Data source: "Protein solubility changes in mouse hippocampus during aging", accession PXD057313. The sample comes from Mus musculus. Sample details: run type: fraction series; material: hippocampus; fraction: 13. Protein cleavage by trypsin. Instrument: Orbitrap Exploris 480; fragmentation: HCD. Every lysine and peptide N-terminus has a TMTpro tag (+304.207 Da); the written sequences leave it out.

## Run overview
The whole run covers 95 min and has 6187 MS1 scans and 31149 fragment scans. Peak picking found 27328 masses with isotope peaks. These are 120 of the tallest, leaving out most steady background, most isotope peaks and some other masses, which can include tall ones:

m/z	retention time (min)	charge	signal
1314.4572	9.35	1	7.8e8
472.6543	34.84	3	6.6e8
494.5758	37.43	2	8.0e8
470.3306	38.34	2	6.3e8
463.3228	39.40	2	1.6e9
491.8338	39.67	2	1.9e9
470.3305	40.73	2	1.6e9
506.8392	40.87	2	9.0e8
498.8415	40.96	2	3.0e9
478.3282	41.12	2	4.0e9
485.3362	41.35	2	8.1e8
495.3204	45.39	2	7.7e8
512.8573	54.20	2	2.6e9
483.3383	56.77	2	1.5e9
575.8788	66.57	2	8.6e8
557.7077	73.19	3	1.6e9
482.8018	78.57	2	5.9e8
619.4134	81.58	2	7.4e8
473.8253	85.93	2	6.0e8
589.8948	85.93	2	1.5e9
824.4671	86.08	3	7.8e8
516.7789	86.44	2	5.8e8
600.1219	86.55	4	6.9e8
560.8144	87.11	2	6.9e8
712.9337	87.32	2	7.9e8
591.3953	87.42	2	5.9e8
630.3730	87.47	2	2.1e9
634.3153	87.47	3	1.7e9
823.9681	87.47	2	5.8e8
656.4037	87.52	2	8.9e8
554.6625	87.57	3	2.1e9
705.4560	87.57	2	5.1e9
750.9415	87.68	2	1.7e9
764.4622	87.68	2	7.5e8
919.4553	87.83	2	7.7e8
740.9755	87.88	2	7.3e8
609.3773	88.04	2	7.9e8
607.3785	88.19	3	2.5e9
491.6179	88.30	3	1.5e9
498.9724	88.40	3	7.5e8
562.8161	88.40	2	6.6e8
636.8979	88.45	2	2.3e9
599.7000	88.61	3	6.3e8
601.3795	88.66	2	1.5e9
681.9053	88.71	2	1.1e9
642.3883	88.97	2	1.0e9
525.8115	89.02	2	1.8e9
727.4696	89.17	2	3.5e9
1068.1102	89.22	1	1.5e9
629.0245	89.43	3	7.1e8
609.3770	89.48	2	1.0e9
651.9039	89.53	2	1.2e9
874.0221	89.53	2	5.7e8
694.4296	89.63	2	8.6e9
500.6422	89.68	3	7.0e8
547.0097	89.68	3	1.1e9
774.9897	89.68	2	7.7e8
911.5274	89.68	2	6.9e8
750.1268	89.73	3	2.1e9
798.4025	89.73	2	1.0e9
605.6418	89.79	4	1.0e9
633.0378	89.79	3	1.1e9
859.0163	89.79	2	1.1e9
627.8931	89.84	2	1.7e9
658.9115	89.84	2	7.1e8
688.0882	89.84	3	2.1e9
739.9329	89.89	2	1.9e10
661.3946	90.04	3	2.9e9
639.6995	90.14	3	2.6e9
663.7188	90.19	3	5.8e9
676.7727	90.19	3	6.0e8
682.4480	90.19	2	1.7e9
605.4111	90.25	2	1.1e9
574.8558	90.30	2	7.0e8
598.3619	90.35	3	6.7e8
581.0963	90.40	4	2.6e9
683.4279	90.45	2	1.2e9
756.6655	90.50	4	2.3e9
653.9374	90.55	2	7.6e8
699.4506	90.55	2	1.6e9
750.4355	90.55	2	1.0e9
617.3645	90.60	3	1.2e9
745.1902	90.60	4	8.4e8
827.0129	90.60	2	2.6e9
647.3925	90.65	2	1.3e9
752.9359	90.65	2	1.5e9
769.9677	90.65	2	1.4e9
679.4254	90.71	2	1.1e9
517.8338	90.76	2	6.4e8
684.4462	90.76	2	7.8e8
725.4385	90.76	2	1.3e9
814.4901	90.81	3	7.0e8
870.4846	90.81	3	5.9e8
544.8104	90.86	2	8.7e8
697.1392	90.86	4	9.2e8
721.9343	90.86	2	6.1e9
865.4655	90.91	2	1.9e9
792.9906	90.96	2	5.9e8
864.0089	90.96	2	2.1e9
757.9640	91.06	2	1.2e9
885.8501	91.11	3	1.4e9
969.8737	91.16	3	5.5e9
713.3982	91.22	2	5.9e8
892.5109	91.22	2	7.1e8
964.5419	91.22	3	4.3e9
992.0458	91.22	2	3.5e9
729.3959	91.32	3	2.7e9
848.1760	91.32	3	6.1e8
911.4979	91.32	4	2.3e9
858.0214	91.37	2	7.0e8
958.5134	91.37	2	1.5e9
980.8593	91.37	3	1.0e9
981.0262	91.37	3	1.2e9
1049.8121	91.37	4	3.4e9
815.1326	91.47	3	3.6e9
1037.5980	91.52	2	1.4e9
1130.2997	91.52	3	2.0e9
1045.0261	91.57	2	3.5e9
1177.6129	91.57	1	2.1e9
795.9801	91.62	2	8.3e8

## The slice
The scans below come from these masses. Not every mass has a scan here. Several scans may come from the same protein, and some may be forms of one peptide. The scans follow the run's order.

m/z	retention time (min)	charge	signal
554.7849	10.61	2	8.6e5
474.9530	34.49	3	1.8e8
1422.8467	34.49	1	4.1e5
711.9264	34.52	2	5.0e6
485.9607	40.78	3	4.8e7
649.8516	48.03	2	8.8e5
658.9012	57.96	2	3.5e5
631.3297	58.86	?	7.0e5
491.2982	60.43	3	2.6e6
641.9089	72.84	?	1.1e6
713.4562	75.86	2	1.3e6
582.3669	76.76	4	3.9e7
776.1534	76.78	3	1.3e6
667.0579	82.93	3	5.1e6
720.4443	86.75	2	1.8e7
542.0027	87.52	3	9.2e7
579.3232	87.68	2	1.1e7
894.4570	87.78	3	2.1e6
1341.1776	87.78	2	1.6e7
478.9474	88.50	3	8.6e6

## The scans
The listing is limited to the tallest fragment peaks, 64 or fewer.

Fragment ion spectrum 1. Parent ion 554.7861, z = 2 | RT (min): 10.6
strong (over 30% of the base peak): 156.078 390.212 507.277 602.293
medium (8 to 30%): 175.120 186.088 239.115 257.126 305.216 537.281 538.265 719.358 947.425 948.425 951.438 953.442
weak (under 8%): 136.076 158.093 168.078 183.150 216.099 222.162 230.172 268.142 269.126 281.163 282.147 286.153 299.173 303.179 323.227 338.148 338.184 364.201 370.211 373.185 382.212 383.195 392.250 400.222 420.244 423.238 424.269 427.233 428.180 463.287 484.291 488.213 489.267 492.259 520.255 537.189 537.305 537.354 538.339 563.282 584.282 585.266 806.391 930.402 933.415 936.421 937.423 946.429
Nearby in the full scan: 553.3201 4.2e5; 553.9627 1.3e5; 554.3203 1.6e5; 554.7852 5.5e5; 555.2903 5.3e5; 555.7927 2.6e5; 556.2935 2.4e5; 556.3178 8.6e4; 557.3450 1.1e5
Top hit: SDPDSQR - strong, 95%
Assignments:
mz,ion
602.293,y5+
390.212,y3+
507.277,b2+
175.120,y1+
719.358,b4+
305.216,intact tag
158.093,y1-NH3+
585.266,y5-NH3+
373.185,y3-NH3+
286.153,y2-NH3+
489.267,b2-H2O+
806.391,b5+
584.282,y5-H2O+
428.180,internal PDSQ
392.250,b1+
216.099,internal SQ
303.179,y2+
488.213,y4-NH3+

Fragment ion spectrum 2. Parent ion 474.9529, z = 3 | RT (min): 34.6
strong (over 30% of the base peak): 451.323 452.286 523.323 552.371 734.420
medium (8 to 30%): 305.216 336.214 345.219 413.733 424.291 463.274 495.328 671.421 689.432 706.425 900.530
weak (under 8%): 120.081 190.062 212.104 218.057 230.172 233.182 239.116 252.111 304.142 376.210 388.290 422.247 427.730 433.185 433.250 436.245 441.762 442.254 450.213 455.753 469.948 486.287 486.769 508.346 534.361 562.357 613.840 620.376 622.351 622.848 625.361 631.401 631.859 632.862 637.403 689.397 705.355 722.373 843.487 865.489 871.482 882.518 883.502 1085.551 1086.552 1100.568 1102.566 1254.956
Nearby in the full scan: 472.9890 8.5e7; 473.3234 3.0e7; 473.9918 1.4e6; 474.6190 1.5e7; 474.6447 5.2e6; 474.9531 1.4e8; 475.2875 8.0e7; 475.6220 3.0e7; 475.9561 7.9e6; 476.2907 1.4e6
Top hit: FAPNHTK - very strong, 98%
Assignments:
mz,ion
523.323,b2+
734.420,b4+
552.371,y2+
452.286,b1+
451.323,y1+
336.214,y3-H2O++
424.291,a1+
305.216,intact tag
495.328,a2+
706.425,a4+
689.432,y3+
345.219,y3++
900.530,y5+
671.421,y3-H2O+
212.104,internal PN
442.254,y5-NH3++
534.361,y2-H2O+
871.482,b5+
120.081,F immonium
427.730,b5-NH3++
239.116,internal HT
436.245,b5++
486.769,b6++
883.502,y5-NH3+
441.762,y5-H2O++
843.487,a5+
620.376,b3+
882.518,y5-H2O+
450.213,internal PNHT
252.111,internal NH
486.287,y6++

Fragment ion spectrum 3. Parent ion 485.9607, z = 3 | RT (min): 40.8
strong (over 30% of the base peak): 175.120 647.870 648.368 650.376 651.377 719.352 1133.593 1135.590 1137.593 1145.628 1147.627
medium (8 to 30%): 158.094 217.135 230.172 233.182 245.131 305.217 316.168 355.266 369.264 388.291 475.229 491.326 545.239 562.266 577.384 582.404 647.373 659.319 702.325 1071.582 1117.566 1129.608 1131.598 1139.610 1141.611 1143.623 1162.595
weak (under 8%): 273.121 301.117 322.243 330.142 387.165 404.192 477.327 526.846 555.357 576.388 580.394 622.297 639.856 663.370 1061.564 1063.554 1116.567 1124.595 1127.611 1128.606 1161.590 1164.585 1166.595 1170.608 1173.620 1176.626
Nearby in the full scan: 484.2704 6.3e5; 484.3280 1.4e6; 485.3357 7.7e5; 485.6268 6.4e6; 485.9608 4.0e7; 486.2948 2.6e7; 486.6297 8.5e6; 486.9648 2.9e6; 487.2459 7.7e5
Top hit: KPFAGGDR - very strong, 99%
Assignments:
mz,ion
719.352,y7+
175.120,y1+
702.325,y7-NH3+
369.264,b1++
475.229,y5+
305.217,intact tag
545.239,internal PFAGGD
158.094,y1-NH3+
316.168,internal PFA
491.326,b3++
404.192,y4+
273.121,y2-NH3+
330.142,y3-NH3+
526.846,b4++
301.117,internal AGGD
622.297,y6+
387.165,y4-NH3+
555.357,b5++

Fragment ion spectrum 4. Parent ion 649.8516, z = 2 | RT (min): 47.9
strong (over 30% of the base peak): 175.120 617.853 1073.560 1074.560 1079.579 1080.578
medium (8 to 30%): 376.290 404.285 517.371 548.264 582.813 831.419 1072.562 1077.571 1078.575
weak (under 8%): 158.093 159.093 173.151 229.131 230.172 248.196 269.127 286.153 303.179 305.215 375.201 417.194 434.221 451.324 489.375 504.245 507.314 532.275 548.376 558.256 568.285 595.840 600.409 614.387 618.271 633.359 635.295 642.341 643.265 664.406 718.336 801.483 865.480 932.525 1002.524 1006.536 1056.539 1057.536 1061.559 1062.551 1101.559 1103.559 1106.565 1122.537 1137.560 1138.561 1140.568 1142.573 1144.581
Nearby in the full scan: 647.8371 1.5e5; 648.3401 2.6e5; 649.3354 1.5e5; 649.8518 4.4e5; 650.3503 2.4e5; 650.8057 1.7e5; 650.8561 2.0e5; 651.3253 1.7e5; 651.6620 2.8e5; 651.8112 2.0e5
Top hit: VLM[Oxidation]SNMQR - very strong, 99%
Assignments:
mz,ion
617.853,p-CH4SO++
175.120,y1+
376.290,a1+
404.285,b1+
831.419,y7-CH4SO+
517.371,b2+
548.264,y4+
801.483,b5-CH4SO+
305.215,intact tag
158.093,y1-NH3+
635.295,y5+
718.336,y6-CH4SO+
600.409,b3-CH4SO+
286.153,y2-NH3+
489.375,a2+
434.221,y3+
303.179,y2+
1106.565,b7-H2O+
417.194,y3-NH3+
865.480,b5+
618.271,y5-NH3+
932.525,b6-CH4SO+
664.406,b3+

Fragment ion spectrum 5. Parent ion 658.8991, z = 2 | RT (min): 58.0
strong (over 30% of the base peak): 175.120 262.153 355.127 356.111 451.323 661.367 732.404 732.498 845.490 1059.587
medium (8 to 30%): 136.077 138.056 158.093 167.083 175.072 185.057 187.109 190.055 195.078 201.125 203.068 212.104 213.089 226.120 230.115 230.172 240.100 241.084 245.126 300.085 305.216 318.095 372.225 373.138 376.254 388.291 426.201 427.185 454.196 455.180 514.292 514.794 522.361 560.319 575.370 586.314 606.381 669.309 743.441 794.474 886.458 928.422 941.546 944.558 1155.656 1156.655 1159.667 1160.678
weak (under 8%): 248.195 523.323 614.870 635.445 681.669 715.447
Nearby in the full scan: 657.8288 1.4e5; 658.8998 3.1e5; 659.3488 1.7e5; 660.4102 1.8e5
Top hit: AFAGNTK - weak, 55%
Assignments:
mz,ion
451.323,y1+
376.254,b1+
305.216,intact tag
794.474,y5+
941.546,y6+
523.323,b2+

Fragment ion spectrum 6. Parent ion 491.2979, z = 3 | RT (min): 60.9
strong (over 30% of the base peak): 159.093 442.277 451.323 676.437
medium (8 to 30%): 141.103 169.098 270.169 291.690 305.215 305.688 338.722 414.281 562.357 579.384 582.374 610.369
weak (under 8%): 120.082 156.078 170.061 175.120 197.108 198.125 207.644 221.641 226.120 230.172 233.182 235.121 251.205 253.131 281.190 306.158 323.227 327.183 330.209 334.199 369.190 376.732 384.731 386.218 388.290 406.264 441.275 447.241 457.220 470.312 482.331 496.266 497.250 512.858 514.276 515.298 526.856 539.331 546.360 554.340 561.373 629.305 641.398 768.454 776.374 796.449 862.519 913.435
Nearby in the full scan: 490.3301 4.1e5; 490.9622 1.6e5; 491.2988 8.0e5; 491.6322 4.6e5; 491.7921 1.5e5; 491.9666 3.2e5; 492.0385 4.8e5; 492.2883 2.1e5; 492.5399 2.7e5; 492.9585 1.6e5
Top hit: HPAWPQK - very strong, 98%
Assignments:
mz,ion
442.277,b1+
159.093,W immonium
676.437,y3+
451.323,y1+
610.369,b3+
579.384,y2+
414.281,a1+
305.688,b3++
338.722,y3++
270.169,b2++
305.215,intact tag
562.357,y2-NH3+
582.374,a3+
141.103,internal PA-CO
169.098,internal PA
221.641,b1++
226.120,internal PQ
539.331,b2+
768.454,a4+
198.125,internal PQ-CO
330.209,y3-NH3++
862.519,y4+
561.373,y2-H2O+
796.449,b4+

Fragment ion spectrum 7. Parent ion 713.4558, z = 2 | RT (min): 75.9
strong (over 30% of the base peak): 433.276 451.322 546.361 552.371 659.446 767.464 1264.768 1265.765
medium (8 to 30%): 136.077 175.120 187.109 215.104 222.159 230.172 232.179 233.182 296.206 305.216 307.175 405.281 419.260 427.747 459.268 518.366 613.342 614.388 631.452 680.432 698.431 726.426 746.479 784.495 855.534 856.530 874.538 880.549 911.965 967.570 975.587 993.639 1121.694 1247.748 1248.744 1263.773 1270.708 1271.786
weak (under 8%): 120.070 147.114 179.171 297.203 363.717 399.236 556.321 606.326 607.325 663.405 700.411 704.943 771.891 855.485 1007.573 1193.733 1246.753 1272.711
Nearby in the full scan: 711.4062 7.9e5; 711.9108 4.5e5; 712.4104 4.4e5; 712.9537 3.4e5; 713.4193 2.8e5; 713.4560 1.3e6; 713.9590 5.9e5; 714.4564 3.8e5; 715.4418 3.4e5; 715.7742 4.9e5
Top hit: QLISQTK - very strong, 99%
Assignments:
mz,ion
433.276,b1+
659.446,b3+
767.464,y4+
546.361,b2+
451.322,y1+
552.371,y2+
305.216,intact tag
880.549,y5+
993.639,y6+
874.538,b5+
746.479,b4+
518.366,a2+
680.432,y3+
856.530,b5-H2O+
631.452,a3+
405.281,a1+
975.587,b6+
704.943,p-NH3++
663.405,y3-NH3+

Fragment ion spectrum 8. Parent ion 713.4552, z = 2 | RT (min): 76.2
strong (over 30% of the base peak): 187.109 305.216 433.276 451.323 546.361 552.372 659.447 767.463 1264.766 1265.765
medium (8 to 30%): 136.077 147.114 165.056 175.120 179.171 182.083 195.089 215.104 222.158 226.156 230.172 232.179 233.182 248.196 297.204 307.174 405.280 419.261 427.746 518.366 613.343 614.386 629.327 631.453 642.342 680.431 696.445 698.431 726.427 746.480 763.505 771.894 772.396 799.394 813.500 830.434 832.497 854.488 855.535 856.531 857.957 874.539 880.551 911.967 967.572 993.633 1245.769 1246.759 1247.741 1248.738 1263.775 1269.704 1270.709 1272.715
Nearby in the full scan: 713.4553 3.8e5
The same precursor as scan 7 and at about the same time. The peaks in common include scan 7's b4+, b5+, y1+, y2+, y3+, y4+, y5+ and y6+.
Top hit: QLISQTK - very strong, 99%
Assignments:
mz,ion
433.276,b1+
546.361,b2+
659.447,b3+
767.463,y4+
451.323,y1+
552.372,y2+
305.216,intact tag
874.539,b5+
880.551,y5+
746.480,b4+
993.633,y6+
856.531,b5-H2O+
518.366,a2+
405.280,a1+
680.431,y3+
631.453,a3+

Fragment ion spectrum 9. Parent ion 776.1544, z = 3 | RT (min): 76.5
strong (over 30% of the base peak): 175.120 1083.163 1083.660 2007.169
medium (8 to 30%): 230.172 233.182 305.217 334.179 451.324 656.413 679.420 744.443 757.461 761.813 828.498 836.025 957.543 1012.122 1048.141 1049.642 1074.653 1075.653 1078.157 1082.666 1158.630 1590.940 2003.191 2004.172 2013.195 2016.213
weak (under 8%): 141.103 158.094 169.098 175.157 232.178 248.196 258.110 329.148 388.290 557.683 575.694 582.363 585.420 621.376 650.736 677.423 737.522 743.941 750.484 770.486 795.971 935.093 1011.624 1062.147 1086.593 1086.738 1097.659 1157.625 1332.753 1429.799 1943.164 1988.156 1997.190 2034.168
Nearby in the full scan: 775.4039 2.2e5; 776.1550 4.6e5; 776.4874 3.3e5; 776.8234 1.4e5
Top hit: KKAEEATPVTALR - very strong, 99%
Assignments:
mz,ion
175.120,y1+
828.498,y8+
656.413,y6+
836.025,b7++
305.217,intact tag
957.543,y9+
757.461,y7+
1086.593,y10+
737.522,b1+
158.094,y1-NH3+
585.420,b2++
1157.625,y11+

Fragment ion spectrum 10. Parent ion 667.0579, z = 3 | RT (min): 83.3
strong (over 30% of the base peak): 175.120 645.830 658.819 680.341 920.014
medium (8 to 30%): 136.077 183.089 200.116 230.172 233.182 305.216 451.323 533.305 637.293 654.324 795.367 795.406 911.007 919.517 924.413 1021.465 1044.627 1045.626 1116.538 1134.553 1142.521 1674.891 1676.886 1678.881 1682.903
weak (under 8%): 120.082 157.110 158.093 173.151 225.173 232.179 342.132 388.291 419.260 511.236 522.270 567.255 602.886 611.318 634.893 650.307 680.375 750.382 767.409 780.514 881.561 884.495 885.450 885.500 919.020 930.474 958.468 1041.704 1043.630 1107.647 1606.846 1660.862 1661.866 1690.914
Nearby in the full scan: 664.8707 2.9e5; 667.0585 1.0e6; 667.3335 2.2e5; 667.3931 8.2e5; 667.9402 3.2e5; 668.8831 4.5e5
Top hit: NNFDYTGKK - strong, 90%
Assignments:
mz,ion
795.406,b4+
451.323,y1+
136.077,Y immonium
305.216,intact tag
1116.538,b7+
533.305,b2+
602.886,y5++
767.409,a4+
958.468,b5+
680.375,b3+
120.082,F immonium
1041.704,y4+
930.474,a5+
419.260,b1+

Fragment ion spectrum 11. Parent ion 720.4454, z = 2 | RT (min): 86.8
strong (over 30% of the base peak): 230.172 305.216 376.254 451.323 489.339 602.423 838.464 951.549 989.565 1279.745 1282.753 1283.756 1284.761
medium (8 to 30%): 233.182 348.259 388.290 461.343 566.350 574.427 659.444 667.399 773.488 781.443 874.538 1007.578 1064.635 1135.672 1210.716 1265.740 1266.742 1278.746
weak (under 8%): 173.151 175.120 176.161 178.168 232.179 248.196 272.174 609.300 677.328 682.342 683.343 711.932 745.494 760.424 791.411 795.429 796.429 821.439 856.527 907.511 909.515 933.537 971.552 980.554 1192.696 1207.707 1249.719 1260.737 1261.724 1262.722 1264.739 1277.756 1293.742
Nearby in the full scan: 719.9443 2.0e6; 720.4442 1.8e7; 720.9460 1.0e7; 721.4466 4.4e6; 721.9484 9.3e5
Top hit: ALLGNTDK - very strong, 99%
Assignments:
mz,ion
376.254,b1+
489.339,b2+
451.323,y1+
838.464,y5+
602.423,b3+
989.565,b7+
951.549,y6+
305.216,intact tag
667.399,y3+
348.259,a1+
773.488,b5+
1064.635,y7+
566.350,y2+
659.444,b4+
781.443,y4+
574.427,a3+
461.343,a2+
874.538,b6+
711.932,p-NH3++
745.494,a5+
933.537,y6-H2O+
856.527,b6-H2O+
821.439,y5-NH3+
971.552,b7-H2O+

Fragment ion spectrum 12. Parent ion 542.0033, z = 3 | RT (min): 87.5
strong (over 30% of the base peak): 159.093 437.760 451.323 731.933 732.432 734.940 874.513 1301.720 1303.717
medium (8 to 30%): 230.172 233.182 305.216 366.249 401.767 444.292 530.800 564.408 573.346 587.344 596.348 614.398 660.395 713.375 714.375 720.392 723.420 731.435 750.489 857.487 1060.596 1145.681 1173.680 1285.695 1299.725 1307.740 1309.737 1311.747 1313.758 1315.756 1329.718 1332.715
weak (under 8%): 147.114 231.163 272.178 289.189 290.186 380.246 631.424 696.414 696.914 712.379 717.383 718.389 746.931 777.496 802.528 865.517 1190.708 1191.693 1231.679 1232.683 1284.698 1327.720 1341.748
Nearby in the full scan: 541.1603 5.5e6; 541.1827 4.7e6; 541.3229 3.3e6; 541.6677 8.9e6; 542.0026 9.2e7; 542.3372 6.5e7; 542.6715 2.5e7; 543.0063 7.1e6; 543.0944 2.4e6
Top hit: RVAQDWLK - very strong, 99%
Assignments:
mz,ion
437.760,b5++
874.513,b5+
451.323,y1+
159.093,W immonium
750.489,y3+
564.408,y2+
857.487,b5-NH3+
530.800,b6++
614.398,b3-NH3+
1173.680,b7+
1145.681,y7-H2O+
587.344,b7++
1060.596,b6+
305.216,intact tag
380.246,b4++
231.163,b1++
865.517,y4+
631.424,b3+

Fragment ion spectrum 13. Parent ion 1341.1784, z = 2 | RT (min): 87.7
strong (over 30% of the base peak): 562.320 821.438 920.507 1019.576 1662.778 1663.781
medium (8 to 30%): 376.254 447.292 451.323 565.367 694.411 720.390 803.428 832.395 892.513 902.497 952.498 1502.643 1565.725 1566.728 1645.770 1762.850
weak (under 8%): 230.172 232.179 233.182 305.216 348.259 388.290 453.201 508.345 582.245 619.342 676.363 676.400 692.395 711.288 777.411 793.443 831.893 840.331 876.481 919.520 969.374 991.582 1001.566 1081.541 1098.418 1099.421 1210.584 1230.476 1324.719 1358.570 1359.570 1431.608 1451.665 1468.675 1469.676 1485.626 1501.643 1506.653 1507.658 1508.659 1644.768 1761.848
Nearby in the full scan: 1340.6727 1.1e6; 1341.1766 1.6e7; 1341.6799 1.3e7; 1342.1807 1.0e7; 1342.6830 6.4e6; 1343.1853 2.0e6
Top hit: AADGTTVVPPEEEEEEEGGK - very strong, 99%
Assignments:
mz,ion
1663.781,y12+ 13C
1019.576,b8+
920.507,b7+
1662.778,y12+
821.438,b6+
562.320,b3+
902.497,b7-H2O+
565.367,y3+
376.254,b1+
720.390,b5+
803.428,b6-H2O+
892.513,a7+
694.411,y4+
1566.728,y11+ 13C
1645.770,y12-H2O+ 13C
832.395,y12++ 13C
447.292,b2+
451.323,y1+
1565.725,y11+
952.498,y6+
508.345,y2+
991.582,a8+
305.216,intact tag
1644.768,y12-H2O+
619.342,b4+
1081.541,y7+
831.893,y12++
1001.566,b8-H2O+
348.259,a1+
1210.584,y8+
711.288,internal PPEEEE
692.395,a5+
793.443,a6+
582.245,internal PPEEE
1761.848,y13+
1469.676,y10+ 13C
453.201,internal PPEE
1468.675,y10+
1324.719,b11-H2O+
676.400,y4-H2O+

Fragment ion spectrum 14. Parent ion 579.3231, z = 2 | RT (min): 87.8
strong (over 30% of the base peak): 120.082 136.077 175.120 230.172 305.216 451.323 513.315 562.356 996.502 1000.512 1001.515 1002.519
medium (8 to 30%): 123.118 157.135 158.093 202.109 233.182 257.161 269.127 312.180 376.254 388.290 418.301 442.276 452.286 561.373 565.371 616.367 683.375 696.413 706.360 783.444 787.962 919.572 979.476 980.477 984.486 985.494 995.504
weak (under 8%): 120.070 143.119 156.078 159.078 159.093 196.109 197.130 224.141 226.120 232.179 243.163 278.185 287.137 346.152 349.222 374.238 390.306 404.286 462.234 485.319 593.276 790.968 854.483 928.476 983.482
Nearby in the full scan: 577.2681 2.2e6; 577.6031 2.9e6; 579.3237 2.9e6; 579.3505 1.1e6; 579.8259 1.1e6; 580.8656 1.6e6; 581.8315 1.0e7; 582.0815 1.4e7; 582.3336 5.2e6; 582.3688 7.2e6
Top hit: FLMSAER - very strong, 98%
Assignments:
mz,ion
175.120,y1+
305.216,intact tag
120.082,F immonium
565.371,b2+
158.093,y1-NH3+
452.286,b1+
696.413,b3+
783.444,b4+
706.360,y6+
287.137,y2-NH3+
593.276,y5+
462.234,y4+
854.483,b5+

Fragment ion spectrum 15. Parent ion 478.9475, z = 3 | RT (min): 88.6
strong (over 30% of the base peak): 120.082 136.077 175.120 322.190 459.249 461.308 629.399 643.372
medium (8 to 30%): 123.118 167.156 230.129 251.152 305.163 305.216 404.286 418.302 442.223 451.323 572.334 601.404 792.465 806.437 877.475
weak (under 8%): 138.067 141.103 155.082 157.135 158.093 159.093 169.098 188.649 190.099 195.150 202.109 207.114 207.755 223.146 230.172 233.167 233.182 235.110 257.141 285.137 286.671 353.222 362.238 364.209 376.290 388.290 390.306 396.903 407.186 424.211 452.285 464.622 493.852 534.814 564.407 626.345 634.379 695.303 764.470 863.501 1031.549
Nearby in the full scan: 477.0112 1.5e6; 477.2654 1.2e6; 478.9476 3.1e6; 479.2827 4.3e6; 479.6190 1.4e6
Top hit: VGPAYALHFR - very strong, 99%
Assignments:
mz,ion
136.077,Y immonium
461.308,b2+
629.399,b4+
120.082,F immonium
643.372,y5+
175.120,y1+
459.249,y3+
322.190,y2+
572.334,y4+
806.437,y6+
404.286,b1+
601.404,a4+
230.129,y3++
877.475,y7+
305.216,intact tag
442.223,y3-NH3+
792.465,b5+
305.163,y2-NH3+
251.152,internal LH
158.093,y1-NH3+
1031.549,y9+
376.290,a1+
863.501,b6+
286.671,y4++
207.114,internal AY-CO
235.110,internal AY
626.345,y5-NH3+
169.098,internal PA
285.137,internal HF
764.470,a5+
257.141,internal HF-CO
155.082,internal GP
141.103,internal PA-CO

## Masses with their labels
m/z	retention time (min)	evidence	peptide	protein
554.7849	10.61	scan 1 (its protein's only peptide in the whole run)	SDPDSQR	Hax1 (rests on one peptide)
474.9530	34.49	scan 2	FAPNHTK	Epb41l3
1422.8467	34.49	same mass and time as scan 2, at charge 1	FAPNHTK	Epb41l3
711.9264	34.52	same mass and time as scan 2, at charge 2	FAPNHTK	Epb41l3
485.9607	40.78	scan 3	KPFAGGDR	Caskin1
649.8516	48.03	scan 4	VLM[Oxidation]SNMQR	Mtcl3
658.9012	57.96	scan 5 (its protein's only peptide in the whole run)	AFAGNTK (uncertain)	Epha6, if the peptide is right (rests on one peptide)
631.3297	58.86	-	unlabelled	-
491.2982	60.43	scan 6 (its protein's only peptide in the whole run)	HPAWPQK	Col18a1 (rests on one peptide)
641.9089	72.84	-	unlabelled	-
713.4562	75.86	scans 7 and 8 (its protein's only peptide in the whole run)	QLISQTK	Zmynd11 (rests on one peptide)
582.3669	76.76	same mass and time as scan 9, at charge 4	KKAEEATPVTALR	Epb41l3
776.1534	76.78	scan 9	KKAEEATPVTALR	Epb41l3
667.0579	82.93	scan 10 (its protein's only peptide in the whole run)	NNFDYTGKK	Dock9 (rests on one peptide)
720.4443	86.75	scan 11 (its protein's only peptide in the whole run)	ALLGNTDK	Tbrg4 (rests on one peptide)
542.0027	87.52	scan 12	RVAQDWLK	Immt
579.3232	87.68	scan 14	FLMSAER	Vwa8
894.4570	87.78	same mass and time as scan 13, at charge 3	AADGTTVVPPEEEEEEEGGK	Farp1
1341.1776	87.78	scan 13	AADGTTVVPPEEEEEEEGGK	Farp1
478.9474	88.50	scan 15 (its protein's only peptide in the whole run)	VGPAYALHFR	Epb41l4b (rests on one peptide)

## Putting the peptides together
- Scans 2 and 9: 2 peptides of Band 4.1-like protein 3 (Epb41l3, Q9WV92). These scans cover residues 263-269 and 512-524 of its 929 residues.